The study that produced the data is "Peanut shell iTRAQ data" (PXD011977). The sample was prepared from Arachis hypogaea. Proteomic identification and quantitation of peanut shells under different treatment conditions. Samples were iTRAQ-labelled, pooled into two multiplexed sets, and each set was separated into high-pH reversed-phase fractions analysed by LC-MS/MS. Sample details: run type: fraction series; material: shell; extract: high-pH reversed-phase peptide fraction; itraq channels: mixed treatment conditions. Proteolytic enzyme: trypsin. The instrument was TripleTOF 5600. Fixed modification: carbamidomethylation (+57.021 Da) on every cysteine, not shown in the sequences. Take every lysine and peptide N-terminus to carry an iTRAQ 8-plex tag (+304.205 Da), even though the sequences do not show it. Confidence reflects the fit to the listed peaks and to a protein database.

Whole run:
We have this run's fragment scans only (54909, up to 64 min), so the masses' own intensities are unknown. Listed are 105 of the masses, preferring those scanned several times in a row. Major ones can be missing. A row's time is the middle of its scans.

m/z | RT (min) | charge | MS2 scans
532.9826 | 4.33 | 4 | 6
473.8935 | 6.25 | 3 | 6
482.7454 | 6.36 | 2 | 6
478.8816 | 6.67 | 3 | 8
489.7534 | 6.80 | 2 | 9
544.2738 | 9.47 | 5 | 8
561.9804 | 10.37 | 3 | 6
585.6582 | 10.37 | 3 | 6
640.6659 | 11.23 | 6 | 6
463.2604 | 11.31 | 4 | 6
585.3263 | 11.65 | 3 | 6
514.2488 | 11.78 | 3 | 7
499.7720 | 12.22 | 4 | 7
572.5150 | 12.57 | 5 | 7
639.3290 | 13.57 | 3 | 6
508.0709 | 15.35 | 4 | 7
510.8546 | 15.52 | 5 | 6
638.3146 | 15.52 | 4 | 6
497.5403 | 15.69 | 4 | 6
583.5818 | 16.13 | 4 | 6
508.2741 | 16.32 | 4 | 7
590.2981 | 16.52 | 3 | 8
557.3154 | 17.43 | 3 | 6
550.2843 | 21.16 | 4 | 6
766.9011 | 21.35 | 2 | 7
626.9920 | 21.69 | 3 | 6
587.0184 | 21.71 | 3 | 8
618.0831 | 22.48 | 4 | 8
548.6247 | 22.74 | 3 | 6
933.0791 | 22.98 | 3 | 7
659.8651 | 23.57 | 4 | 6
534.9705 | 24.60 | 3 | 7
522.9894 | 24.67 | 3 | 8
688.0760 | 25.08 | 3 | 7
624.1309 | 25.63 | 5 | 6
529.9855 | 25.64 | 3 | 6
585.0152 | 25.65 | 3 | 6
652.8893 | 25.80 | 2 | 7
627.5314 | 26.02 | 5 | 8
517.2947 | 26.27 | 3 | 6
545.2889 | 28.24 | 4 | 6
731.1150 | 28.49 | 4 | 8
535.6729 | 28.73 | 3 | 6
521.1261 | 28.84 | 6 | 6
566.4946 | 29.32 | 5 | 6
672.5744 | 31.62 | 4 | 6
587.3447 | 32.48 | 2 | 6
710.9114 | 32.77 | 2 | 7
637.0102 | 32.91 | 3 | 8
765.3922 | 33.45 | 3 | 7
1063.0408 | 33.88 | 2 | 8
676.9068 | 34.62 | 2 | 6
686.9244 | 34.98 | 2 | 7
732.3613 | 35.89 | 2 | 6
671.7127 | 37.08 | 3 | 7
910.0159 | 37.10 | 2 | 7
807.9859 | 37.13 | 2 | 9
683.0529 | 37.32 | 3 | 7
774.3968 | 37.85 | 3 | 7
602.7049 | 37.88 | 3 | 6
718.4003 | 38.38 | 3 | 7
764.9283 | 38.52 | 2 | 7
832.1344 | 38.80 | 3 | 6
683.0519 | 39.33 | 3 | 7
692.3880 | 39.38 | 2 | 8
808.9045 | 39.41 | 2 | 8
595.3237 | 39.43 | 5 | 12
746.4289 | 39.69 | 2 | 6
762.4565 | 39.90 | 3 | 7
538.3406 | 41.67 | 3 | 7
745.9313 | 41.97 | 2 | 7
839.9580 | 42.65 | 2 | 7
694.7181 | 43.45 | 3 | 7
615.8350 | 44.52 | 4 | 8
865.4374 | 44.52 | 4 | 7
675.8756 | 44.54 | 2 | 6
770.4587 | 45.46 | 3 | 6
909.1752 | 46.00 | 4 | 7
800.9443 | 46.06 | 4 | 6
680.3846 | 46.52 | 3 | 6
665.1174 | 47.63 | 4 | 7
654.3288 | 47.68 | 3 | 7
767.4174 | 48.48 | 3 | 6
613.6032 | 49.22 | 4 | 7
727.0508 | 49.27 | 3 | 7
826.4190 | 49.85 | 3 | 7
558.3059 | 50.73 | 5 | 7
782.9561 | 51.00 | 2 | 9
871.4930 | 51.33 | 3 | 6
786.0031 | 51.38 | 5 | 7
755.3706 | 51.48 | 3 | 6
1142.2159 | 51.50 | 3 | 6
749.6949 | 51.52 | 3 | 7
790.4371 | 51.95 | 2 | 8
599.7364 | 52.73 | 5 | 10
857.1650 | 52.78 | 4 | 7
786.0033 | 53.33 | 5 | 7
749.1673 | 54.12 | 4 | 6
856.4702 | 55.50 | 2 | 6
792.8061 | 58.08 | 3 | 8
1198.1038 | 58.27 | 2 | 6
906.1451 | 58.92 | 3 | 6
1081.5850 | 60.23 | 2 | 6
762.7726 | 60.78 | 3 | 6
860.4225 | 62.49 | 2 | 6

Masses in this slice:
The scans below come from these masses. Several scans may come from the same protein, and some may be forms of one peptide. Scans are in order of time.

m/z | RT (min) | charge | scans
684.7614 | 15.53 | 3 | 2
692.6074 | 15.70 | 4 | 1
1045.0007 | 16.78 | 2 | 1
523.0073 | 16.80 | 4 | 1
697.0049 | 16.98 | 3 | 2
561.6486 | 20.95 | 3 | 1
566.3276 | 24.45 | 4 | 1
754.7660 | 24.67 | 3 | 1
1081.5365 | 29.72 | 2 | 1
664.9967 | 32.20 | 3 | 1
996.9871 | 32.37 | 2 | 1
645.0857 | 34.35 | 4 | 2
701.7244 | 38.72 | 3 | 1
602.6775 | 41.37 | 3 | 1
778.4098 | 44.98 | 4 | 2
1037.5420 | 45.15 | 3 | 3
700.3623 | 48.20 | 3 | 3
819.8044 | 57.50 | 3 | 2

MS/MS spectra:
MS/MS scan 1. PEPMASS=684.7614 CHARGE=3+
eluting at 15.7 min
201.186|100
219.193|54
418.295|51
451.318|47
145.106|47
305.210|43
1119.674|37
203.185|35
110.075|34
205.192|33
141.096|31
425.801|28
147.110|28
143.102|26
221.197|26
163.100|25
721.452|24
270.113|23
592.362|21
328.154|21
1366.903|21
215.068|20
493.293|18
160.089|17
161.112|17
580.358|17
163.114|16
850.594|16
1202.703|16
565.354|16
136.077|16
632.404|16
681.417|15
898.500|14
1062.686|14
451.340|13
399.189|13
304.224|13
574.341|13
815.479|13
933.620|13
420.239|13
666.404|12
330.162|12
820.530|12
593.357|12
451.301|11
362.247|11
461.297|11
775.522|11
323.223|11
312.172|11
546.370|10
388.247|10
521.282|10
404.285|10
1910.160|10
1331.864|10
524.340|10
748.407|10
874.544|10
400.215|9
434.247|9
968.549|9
Interpreted peaks: {"451.318": "y1 +K", "565.354": "y2 +N", "721.452": "y4 +GV", "820.530": "y5 +V", "933.620": "y6 +L", "1202.703": "y9 +PGD", "418.295": "b1 +L", "850.594": "b2 +K", "425.801": "b2^2+", "1331.864": "b7", "305.210": "whole tag"}
Best hit: LKPGDLVGVNK (99%)

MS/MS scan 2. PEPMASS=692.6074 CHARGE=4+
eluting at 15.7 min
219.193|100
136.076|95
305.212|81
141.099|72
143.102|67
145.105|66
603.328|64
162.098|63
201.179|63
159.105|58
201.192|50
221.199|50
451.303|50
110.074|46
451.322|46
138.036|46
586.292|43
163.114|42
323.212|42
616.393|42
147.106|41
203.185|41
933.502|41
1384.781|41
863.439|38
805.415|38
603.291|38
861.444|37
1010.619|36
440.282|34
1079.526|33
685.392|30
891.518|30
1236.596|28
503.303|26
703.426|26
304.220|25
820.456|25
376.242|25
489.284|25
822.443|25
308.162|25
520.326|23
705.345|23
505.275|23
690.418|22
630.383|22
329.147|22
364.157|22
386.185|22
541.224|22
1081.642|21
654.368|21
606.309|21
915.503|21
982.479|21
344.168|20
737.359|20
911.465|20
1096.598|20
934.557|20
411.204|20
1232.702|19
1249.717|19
Interpreted peaks: nothing assigned
Best hit: no reliable match

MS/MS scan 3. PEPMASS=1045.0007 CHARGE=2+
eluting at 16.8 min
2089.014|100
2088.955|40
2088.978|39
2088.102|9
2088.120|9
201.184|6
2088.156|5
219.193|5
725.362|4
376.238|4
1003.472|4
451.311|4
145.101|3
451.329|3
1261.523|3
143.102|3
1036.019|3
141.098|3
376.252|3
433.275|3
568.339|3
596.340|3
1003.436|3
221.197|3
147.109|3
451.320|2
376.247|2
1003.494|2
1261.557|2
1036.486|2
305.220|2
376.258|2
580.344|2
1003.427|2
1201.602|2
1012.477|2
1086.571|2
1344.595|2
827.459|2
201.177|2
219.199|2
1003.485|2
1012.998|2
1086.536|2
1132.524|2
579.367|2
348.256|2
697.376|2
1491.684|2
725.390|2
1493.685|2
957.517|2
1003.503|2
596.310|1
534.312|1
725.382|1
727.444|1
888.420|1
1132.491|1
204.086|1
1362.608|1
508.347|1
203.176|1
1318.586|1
Interpreted peaks: {"451.320": "y1 +K", "727.444": "y3 +FE", "957.517": "y5 +ET", "1086.571": "y6 +E", "1201.602": "y7 +D", "376.252": "b1 +A", "433.275": "b2 +G", "596.340": "b3 +Y", "725.382": "b4 +E", "1003.472": "b6 +YD", "1132.524": "b7 +E", "1261.557": "b8 +E", "1362.608": "b9 +T", "1344.595": "b9-H2O", "1491.684": "b10-H2O", "348.256": "a1", "568.339": "a3", "1036.019": "parent-H2O^2+"}
Best hit: AGYEYDEETFEK (90%)

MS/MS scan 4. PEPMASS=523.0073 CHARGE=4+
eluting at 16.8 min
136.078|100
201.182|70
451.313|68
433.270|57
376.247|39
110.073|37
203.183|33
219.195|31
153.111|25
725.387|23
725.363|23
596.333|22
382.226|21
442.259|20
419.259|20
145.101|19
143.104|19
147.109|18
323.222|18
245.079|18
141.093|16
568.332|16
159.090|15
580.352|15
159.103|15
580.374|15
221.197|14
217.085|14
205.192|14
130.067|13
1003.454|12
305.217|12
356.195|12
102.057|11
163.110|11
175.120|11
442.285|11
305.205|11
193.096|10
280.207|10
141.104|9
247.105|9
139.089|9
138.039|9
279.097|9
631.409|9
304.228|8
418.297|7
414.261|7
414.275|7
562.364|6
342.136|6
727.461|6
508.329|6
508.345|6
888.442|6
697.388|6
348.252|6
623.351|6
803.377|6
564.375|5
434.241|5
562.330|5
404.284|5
Same neutral mass as scan 3, in a different charge state and at about the same time. The peaks in common include that scan's b1, b2, b3, b4, b6 and y1.
Interpreted peaks: {"451.313": "y1 +K", "580.352": "y2 +E", "376.247": "b1 +A", "433.270": "b2 +G", "596.333": "b3 +Y", "725.387": "b4 +E", "888.442": "b5 +Y", "1003.454": "b6 +D", "348.252": "a1", "568.332": "a3", "136.078": "immonium Y"}
Best hit: AGYEYDEETFEK (99%)

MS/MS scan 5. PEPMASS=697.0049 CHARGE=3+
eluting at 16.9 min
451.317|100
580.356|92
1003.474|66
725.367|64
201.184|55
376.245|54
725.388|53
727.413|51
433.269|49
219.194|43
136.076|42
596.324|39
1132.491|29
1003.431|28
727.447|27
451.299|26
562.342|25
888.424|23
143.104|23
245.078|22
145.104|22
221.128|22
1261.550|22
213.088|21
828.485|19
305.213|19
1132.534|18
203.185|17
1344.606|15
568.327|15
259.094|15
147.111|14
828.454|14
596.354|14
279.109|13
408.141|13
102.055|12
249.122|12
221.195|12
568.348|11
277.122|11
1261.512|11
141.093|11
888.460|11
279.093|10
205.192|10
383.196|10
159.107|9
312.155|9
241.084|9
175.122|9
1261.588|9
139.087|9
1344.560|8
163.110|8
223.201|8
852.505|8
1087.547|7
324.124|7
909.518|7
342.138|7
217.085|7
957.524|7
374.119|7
Same neutral mass as scan 3, at another charge and at about the same time. The peaks in common include that scan's b1, b2, b4, b6, b8, y1 and y5.
Interpreted peaks: {"451.317": "y1 +K", "580.356": "y2 +E", "727.413": "y3 +F", "828.485": "y4 +T", "957.524": "y5 +E", "376.245": "b1 +A", "433.269": "b2 +G", "596.324": "b3 +Y", "725.367": "b4 +E", "888.424": "b5 +Y", "1003.474": "b6 +D", "1132.491": "b7 +E", "1261.550": "b8 +E", "562.342": "y2-H2O", "1344.606": "b9-H2O", "568.348": "a3", "221.128": "internal TF-CO", "249.122": "internal TF", "279.093": "internal YD", "374.119": "internal DEE", "102.055": "immonium E", "136.076": "immonium Y", "305.213": "whole tag"}
Best hit: AGYEYDEETFEK (99%)

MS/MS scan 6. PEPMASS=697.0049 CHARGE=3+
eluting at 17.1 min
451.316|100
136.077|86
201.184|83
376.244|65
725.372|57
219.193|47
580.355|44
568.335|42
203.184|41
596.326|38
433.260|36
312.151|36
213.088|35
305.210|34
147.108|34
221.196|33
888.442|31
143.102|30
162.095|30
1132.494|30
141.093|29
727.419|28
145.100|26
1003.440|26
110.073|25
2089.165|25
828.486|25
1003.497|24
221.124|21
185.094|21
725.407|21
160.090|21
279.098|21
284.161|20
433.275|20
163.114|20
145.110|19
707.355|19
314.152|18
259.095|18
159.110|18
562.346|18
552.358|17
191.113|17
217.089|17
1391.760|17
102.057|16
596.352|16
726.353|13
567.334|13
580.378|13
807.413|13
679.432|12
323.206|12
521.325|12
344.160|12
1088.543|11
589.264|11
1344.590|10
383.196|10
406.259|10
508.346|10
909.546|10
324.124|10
The same precursor as scan 5 and at about the same time. Shared peaks include scan 5's b3, b4, b5, b7, y1, y2, y3 and y4.
Interpreted peaks: {"451.316": "y1 +K", "580.355": "y2 +E", "727.419": "y3 +F", "828.486": "y4 +T", "376.244": "b1 +A", "433.275": "b2 +G", "596.326": "b3 +Y", "725.372": "b4 +E", "888.442": "b5 +Y", "1003.440": "b6 +D", "1132.494": "b7 +E", "562.346": "y2-H2O", "707.355": "b4-H2O", "1344.590": "b9-H2O", "568.335": "a3", "136.077": "immonium Y", "305.210": "whole tag"}
Best hit: AGYEYDEETFEK (99%)

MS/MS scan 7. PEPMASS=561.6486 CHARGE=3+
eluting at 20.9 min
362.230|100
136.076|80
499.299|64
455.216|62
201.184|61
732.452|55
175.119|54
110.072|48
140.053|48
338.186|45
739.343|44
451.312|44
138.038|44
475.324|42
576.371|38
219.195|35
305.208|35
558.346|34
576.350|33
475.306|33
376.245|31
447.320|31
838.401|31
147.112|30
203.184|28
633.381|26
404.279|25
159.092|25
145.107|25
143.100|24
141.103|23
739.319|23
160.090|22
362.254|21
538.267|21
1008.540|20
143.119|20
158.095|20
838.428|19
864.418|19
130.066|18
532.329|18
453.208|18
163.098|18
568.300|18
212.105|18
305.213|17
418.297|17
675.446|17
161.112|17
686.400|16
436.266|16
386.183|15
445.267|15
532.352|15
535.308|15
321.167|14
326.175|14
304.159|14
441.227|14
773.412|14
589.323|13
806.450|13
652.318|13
Interpreted peaks: {"175.119": "y1 +R", "338.186": "y2 +Y", "538.267": "y4 +AE", "652.318": "y5 +N", "739.343": "y6 +S", "838.401": "y7 +V", "362.230": "b1 +G", "475.324": "b2 +I", "576.371": "b3 +T", "675.446": "b4 +V", "732.452": "b5 +G", "158.095": "y1-NH3", "558.346": "b3-H2O", "447.320": "a2", "136.076": "immonium Y", "305.213": "whole tag"}
Best hit: GITVGIVSNAEYR (99%)

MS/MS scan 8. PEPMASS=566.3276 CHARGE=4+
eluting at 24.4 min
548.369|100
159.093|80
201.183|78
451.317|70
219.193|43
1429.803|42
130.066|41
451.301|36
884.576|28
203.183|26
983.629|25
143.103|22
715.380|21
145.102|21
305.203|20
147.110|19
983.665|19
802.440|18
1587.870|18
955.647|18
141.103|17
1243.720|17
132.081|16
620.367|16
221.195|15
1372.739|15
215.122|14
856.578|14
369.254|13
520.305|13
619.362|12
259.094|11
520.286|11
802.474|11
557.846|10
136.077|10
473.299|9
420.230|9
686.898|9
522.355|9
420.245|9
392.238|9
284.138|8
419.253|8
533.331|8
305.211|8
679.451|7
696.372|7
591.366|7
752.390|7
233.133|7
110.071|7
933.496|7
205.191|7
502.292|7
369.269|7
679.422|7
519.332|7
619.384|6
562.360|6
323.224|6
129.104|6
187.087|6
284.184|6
Interpreted peaks: {"451.317": "y1 +K", "548.369": "y2 +P", "369.254": "b1^2+ +K", "884.576": "b2 +F", "983.665": "b3 +V", "557.846": "b4^2+ +M", "1243.720": "b5 +E", "686.898": "b6^2+ +E", "1429.803": "b7 +G", "856.578": "a2", "955.647": "a3", "159.093": "immonium W", "305.211": "whole tag"}
Best hit: KFVMEEGWVPK (99%)

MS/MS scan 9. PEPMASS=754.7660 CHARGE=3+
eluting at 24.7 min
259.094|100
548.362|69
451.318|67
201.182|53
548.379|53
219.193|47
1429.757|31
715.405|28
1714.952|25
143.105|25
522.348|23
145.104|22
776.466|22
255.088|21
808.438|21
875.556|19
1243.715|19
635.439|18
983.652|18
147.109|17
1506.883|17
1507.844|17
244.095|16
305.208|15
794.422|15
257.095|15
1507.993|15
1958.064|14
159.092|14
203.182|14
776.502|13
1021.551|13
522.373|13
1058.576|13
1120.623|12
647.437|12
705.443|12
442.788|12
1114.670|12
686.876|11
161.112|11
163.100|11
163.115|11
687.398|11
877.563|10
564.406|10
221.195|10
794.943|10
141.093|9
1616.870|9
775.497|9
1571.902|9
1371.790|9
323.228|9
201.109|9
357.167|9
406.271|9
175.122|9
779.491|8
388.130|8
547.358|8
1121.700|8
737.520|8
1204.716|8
Same neutral mass as scan 8, in a different charge state and at about the same time. Recurring here: scan 8's b3, b5, y1 and y2.
Interpreted peaks: {"451.318": "y1 +K", "548.379": "y2 +P", "647.437": "y3 +V", "737.520": "b1 +K", "442.788": "b2^2+ +F", "983.652": "b3 +V", "1114.670": "b4 +M", "1243.715": "b5 +E", "715.405": "b7^2+ +EG", "808.438": "b8^2+ +W", "1714.952": "b9 +V", "159.092": "immonium W"}
Best hit: KFVMEEGWVPK (99%)

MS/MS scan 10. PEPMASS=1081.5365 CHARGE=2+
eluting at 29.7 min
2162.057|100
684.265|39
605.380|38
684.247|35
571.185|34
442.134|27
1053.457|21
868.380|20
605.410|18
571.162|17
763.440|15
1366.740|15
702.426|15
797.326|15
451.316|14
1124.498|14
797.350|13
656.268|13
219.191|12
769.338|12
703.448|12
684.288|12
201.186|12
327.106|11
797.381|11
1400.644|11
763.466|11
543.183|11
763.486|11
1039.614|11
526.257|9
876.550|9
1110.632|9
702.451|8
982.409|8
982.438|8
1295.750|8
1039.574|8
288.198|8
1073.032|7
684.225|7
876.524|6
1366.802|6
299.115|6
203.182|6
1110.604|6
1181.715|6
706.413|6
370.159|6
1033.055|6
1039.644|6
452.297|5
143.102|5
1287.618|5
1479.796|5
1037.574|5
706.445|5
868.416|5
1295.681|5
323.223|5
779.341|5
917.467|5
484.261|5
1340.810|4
Interpreted peaks: nothing assigned
Best hit: not identified

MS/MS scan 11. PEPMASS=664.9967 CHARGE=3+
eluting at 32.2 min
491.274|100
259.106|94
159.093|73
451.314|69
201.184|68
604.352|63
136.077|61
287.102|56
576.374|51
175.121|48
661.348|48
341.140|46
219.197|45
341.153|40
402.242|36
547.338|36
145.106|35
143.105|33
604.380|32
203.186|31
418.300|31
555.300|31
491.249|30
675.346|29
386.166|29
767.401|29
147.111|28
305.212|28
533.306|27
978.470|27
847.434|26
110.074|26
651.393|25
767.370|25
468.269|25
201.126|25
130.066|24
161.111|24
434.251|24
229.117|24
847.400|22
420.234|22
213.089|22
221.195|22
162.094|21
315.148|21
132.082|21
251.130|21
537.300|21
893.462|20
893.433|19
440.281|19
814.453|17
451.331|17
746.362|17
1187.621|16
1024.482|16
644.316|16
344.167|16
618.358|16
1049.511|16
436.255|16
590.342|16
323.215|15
Interpreted peaks: {"175.121": "y1 +R", "402.242": "y3 +NL", "661.348": "y5 +QM", "847.434": "y6 +W", "978.470": "y7 +M", "1049.511": "y8 +A", "434.251": "b1 +E", "491.274": "b2 +G", "604.352": "b3 +I", "644.316": "y5-NH3", "576.374": "a3", "159.093": "immonium W", "305.212": "whole tag"}
Best hit: EGIPQDAMWQMNLR (99%)

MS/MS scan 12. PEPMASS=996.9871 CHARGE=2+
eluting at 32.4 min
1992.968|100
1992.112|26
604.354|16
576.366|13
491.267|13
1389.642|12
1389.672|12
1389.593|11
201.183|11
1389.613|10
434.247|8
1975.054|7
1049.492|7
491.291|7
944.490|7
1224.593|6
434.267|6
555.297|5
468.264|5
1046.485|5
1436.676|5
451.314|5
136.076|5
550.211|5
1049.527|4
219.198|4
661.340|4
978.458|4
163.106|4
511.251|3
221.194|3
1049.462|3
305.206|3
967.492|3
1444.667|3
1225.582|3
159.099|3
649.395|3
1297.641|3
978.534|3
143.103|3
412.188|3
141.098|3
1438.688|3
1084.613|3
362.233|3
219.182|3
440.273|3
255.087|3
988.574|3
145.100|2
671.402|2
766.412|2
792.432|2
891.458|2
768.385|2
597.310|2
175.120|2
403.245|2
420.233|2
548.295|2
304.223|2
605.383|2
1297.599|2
Same neutral mass as scan 11, in a different charge state and at about the same time. The peaks in common include scan 11's b1, b2, b3, y1, y5, y7 and y8.
Interpreted peaks: {"175.120": "y1 +R", "661.340": "y5", "978.458": "y7 +MW", "1049.492": "y8 +A", "1389.642": "y11 +PQD", "434.247": "b1 +E", "491.267": "b2 +G", "604.354": "b3 +I", "944.490": "b6 +PQD", "576.366": "a3", "1992.968": "parent"}
Best hit: EGIPQDAMWQMNLR (99%)

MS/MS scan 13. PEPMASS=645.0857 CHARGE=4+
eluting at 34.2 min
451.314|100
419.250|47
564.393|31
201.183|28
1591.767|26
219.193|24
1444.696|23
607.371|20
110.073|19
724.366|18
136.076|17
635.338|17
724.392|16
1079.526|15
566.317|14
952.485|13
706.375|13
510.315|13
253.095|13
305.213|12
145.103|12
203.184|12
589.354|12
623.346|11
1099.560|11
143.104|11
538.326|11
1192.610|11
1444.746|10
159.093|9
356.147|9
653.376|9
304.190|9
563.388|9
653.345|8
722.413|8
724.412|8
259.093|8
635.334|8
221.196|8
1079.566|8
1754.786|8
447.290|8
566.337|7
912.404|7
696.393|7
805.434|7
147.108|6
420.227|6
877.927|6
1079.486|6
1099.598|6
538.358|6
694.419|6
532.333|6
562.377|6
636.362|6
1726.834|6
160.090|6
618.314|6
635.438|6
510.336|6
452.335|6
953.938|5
Interpreted peaks: {"451.314": "y1 +K", "564.393": "y2 +L", "635.438": "y3 +A", "419.250": "b1 +N", "566.317": "b2 +F", "653.345": "b3 +S", "724.392": "b4 +A", "1079.526": "b7 +PEE", "1192.610": "b8 +I", "1444.696": "b10 +HD", "1591.767": "b11 +F", "877.927": "b12^2+ +Y", "805.434": "y11-H2O^2+", "635.338": "b3-H2O", "706.375": "b4-H2O", "538.326": "a2", "696.393": "a4", "259.093": "internal EE", "110.073": "immonium H", "136.076": "immonium Y", "305.213": "whole tag"}
Best hit: NFSAPEEIHDFYSTALK (99%)

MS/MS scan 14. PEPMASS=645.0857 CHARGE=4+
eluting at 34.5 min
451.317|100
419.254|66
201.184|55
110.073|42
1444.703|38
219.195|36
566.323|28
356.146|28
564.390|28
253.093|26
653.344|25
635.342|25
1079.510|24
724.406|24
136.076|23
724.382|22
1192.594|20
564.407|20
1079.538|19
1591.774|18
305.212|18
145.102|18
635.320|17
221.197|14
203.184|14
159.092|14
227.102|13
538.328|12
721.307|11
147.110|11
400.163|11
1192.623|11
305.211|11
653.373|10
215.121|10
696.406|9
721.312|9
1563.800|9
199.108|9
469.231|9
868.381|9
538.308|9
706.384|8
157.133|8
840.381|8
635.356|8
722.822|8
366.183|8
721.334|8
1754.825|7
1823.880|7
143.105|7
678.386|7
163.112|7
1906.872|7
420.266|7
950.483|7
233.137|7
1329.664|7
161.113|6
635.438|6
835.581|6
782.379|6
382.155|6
The same precursor as scan 13 and at about the same time. Recurring here: scan 13's b4, b7, b8, b10, b11, y1, y2 and y3.
Interpreted peaks: {"451.317": "y1 +K", "564.407": "y2 +L", "635.438": "y3 +A", "419.254": "b1 +N", "566.323": "b2 +F", "653.344": "b3 +S", "724.382": "b4 +A", "950.483": "b6 +PE", "1079.538": "b7 +E", "1192.623": "b8 +I", "1329.664": "b9 +H", "1444.703": "b10 +D", "1591.774": "b11 +F", "1754.825": "b12 +Y", "635.342": "b3-H2O", "706.384": "b4-H2O", "1823.880": "b13-H2O", "538.328": "a2", "199.108": "internal PE-CO", "227.102": "internal PE", "253.093": "internal HD", "356.146": "internal PEE", "400.163": "internal HDF", "469.231": "internal PEEI", "721.312": "internal PEEIHD", "110.073": "immonium H", "136.076": "immonium Y", "305.212": "whole tag"}
Best hit: NFSAPEEIHDFYSTALK (99%)

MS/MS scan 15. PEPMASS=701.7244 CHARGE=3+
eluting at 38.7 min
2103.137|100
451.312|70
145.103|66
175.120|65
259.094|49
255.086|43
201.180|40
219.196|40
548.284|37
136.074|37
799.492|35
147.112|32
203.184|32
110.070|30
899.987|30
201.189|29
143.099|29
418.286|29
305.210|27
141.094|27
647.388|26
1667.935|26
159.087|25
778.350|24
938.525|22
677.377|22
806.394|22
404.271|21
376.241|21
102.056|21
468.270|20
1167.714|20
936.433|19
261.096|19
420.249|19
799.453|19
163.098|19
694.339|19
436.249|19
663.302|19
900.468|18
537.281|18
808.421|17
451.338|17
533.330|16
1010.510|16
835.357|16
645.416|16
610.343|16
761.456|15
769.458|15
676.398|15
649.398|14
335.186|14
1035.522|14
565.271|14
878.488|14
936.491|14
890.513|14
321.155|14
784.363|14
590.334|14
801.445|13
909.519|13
Interpreted peaks: {"175.120": "y1 +R", "799.453": "y7", "1167.714": "y10 +VIR", "1667.935": "y14", "436.249": "b1 +M", "694.339": "b3 +EE", "1035.522": "b6 +LEV", "938.525": "y8-NH3", "305.210": "whole tag"}
Best hit: MEELEVIRPLTLAER (40%)

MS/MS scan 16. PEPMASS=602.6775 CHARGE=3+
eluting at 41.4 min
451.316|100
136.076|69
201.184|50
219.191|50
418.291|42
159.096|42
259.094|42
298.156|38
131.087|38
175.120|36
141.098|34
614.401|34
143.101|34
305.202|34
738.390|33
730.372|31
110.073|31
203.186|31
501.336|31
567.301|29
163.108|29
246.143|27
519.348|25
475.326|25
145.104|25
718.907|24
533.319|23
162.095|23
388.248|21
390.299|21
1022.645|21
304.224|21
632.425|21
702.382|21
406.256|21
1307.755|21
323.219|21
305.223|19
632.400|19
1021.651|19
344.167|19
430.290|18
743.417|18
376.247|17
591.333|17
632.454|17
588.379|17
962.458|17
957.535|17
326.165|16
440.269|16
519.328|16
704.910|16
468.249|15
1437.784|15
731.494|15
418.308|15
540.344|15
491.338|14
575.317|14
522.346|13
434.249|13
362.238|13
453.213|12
Interpreted peaks: {"175.120": "y1 +R", "575.317": "y5", "738.390": "y6 +Y", "962.458": "y8 +SH", "406.256": "b1 +T", "519.348": "b2 +L", "632.425": "b3 +I", "731.494": "b4 +V", "501.336": "b2-H2O", "110.073": "immonium H", "136.076": "immonium Y"}
Best hit: TLIVLSHYLETGR (99%)

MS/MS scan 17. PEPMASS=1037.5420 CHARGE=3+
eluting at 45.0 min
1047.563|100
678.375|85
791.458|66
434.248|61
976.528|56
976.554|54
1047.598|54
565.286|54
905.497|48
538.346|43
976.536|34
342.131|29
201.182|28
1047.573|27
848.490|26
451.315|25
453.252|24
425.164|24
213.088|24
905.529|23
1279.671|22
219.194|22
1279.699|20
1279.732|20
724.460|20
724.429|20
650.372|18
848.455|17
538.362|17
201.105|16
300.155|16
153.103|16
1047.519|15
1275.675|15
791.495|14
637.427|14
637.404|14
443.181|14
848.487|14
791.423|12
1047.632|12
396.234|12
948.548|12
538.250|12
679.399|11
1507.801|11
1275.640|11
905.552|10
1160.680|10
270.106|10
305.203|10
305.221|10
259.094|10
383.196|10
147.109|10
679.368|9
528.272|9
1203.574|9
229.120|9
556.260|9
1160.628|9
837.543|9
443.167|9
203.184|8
Interpreted peaks: {"451.315": "y1 +K", "538.346": "y2 +S", "637.427": "y3 +V", "724.460": "y4 +S", "837.543": "y5 +L", "1279.699": "y9", "1507.801": "y11 +PM", "434.248": "b1 +E", "565.286": "b2 +M", "678.375": "b3 +L", "791.458": "b4 +L", "848.487": "b5 +G", "905.497": "b6 +G", "976.536": "b7 +A", "1047.573": "b8 +A", "1160.680": "b9 +L", "1275.675": "b10 +D", "650.372": "a3", "948.548": "a7", "300.155": "internal ALD", "556.260": "internal PN[+0.9840]ETL"}
Best hit: EMLLGGAALDATGVPMPN[+0.9840]ETLSVSK (90%)

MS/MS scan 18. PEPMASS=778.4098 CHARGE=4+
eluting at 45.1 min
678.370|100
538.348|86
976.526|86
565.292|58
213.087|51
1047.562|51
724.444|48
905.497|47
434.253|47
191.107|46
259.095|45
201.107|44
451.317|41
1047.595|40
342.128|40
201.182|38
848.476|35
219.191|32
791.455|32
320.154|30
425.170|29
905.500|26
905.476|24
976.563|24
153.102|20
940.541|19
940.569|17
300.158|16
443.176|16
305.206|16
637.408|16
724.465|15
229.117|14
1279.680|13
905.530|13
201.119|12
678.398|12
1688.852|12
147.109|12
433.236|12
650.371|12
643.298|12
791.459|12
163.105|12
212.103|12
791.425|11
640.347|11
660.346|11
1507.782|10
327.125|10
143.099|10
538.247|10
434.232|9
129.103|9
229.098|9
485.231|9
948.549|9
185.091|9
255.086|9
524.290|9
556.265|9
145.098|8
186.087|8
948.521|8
Same neutral mass as scan 17, in a different charge state and at about the same time. Recurring here: that scan's b6, b7, b8, y1, y2, y4, y9 and y11.
Interpreted peaks: {"451.317": "y1 +K", "538.348": "y2 +S", "637.408": "y3 +V", "724.444": "y4 +S", "1279.680": "y9", "640.347": "y9^2+", "1507.782": "y11 +PM", "434.253": "b1 +E", "565.292": "b2 +M", "678.370": "b3 +L", "791.459": "b4 +L", "848.476": "b5 +G", "905.500": "b6 +G", "976.526": "b7 +A", "1047.595": "b8 +A", "650.371": "a3", "185.091": "internal PN[+0.9840]-CO", "186.087": "internal GGA", "213.087": "internal PN[+0.9840]", "229.098": "internal PM", "229.117": "internal LD", "342.128": "internal PN[+0.9840]E", "443.176": "internal PN[+0.9840]ET"}
Best hit: EMLLGGAALDATGVPMPN[+0.9840]ETLSVSK (90%)

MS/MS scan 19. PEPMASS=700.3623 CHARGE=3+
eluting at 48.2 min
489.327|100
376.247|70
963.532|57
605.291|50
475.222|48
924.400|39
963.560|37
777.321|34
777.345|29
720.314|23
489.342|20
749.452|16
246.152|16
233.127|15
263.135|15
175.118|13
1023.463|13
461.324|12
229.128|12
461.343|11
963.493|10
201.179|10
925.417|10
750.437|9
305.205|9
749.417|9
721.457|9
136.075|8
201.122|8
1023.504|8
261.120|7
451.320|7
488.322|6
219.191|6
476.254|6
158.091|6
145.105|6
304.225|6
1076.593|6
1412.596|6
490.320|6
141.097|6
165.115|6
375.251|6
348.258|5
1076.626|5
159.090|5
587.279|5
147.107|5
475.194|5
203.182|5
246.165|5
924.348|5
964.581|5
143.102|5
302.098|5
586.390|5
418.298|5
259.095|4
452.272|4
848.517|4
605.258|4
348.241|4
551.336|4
Interpreted peaks: {"175.118": "y1 +R", "246.152": "y2 +A", "476.254": "y4 +TE", "605.291": "y5 +E", "720.314": "y6 +N[+0.9840]", "777.345": "y7 +G", "924.400": "y8 +F", "1023.463": "y9 +V", "376.247": "b1 +A", "489.327": "b2 +L", "586.390": "b3 +P", "749.452": "b4 +Y", "848.517": "b5 +V", "963.532": "b6 +D", "1076.626": "b7 +I", "158.091": "y1-NH3", "229.128": "y2-NH3", "587.279": "y5-H2O", "348.258": "a1", "461.343": "a2", "721.457": "a4", "233.127": "internal PY-CO", "261.120": "internal PY", "302.098": "internal GN[+0.9840]E", "136.075": "immonium Y"}
Best hit: ALPYVDIVFGN[+0.9840]ETEAR (99%)

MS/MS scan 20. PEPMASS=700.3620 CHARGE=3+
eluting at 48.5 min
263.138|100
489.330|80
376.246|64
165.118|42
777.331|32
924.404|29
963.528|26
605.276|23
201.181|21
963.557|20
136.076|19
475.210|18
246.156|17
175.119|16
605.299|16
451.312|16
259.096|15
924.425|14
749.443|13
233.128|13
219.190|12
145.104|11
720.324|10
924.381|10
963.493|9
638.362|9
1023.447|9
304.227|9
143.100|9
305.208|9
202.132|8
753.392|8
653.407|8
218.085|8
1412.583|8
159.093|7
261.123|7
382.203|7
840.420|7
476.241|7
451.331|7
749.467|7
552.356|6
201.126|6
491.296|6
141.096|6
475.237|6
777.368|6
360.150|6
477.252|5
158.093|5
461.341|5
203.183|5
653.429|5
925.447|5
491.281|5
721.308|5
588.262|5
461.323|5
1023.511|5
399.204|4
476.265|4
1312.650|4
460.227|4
Same precursor as scan 19 and at about the same time. The peaks in common include scan 19's b2, b4, y1, y2, y5, y6, y7 and y8.
Interpreted peaks: {"175.119": "y1 +R", "246.156": "y2 +A", "476.241": "y4 +TE", "605.299": "y5 +E", "720.324": "y6 +N[+0.9840]", "777.331": "y7 +G", "924.404": "y8 +F", "376.246": "b1 +A", "489.330": "b2 +L", "749.443": "b4 +PY", "963.557": "b6 +VD", "158.093": "y1-NH3", "588.262": "y5-NH3", "461.341": "a2", "136.076": "immonium Y"}
Best hit: ALPYVDIVFGN[+0.9840]ETEAR (98%)

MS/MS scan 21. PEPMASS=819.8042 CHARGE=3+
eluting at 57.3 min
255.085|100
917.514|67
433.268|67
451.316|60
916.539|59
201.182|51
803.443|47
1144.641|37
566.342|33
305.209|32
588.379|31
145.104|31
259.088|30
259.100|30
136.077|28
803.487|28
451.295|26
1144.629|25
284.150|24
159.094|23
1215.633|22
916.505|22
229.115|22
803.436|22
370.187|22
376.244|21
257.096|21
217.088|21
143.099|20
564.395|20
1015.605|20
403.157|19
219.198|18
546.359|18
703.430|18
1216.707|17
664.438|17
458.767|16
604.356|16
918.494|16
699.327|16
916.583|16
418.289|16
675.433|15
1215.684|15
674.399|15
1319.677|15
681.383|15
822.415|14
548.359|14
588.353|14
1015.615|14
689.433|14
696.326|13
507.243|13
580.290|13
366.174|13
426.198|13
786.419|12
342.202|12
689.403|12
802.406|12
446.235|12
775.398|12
Interpreted peaks: {"451.316": "y1 +K", "588.379": "y2 +H", "689.433": "y3 +T", "917.514": "y5 +PM", "433.268": "b1 +Q", "546.359": "b2 +I", "803.443": "b4 +QE", "916.539": "b5 +L", "1015.605": "b6 +V", "1144.641": "b7 +E", "1215.684": "b8 +A", "803.436": "y4-NH3", "786.419": "b4-NH3", "342.202": "internal ELV", "305.209": "whole tag"}
Best hit: QIQELVEAIVLPMTHK (99%)

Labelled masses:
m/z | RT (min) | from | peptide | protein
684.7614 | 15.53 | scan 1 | LKPGDLVGVNK | AAA+ ATPase domain-containing protein (A0A444YJW3)
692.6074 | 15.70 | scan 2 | unknown | -
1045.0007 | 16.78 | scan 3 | AGYEYDEETFEK | Haloacid dehalogenase-like hydrolase domain-containing protein 3 (A0A445DI91)
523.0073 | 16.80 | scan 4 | AGYEYDEETFEK | Haloacid dehalogenase-like hydrolase domain-containing protein 3 (A0A445DI91)
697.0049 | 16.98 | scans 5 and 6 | AGYEYDEETFEK | Haloacid dehalogenase-like hydrolase domain-containing protein 3 (A0A445DI91)
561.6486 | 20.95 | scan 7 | GITVGIVSNAEYR | Haloacid dehalogenase-like hydrolase domain-containing protein 3 (A0A445DI91)
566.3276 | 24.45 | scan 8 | KFVMEEGWVPK | Ubiquitin carboxyl-terminal hydrolase (A0A445BYR5)
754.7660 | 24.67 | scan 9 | KFVMEEGWVPK | Ubiquitin carboxyl-terminal hydrolase (A0A445BYR5)
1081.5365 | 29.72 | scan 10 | unknown | -
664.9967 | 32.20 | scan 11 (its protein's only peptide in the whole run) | EGIPQDAMWQMNLR | C3H1-type domain-containing protein (A0A444ZRD5) (rests on one peptide)
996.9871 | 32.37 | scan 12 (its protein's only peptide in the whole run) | EGIPQDAMWQMNLR | C3H1-type domain-containing protein (A0A444ZRD5) (rests on one peptide)
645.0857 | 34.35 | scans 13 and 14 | NFSAPEEIHDFYSTALK | Ubiquitin carboxyl-terminal hydrolase (A0A445BYR5)
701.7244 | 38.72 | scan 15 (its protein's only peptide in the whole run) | MEELEVIRPLTLAER (only a guess) | Phospholipid scramblase (A0A444ZC11), if the peptide is right (rests on one peptide)
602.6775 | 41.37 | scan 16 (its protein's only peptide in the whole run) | TLIVLSHYLETGR | Eukaryotic translation initiation factor 3 subunit K (A0A445EPC0) (rests on one peptide)
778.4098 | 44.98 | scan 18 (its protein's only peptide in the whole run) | EMLLGGAALDATGVPMPN[+0.9840]ETLSVSK | Isopropylmalate dehydrogenase-like domain-containing protein (A0A445CCC7) (rests on one peptide)
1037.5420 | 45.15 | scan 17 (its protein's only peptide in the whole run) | EMLLGGAALDATGVPMPN[+0.9840]ETLSVSK | Isopropylmalate dehydrogenase-like domain-containing protein (A0A445CCC7) (rests on one peptide)
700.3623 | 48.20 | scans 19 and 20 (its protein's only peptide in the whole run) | ALPYVDIVFGN[+0.9840]ETEAR | Adenosine kinase (A0A445E7D6) (rests on one peptide)
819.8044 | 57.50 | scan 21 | QIQELVEAIVLPMTHK | AAA+ ATPase domain-containing protein (A0A444YJW3)

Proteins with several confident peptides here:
- Scans 1 and 21: 2 peptides of AAA+ ATPase domain-containing protein (Ahy_B06g081011, A0A444YJW3). These scans cover residues 145-155 and 194-209 of its 439 residues.
- Scans 3, 4, 5, 6 and 7: 2 peptides of Haloacid dehalogenase-like hydrolase domain-containing protein 3 (Ahy_A04g020648, A0A445DI91). These scans cover residues 87-98 and 130-142 of its 253 residues.
- Scans 8, 9, 13 and 14: 2 peptides of Ubiquitin carboxyl-terminal hydrolase (Ahy_A08g040170, A0A445BYR5). These scans cover residues 530-546 and 570-580 of its 810 residues.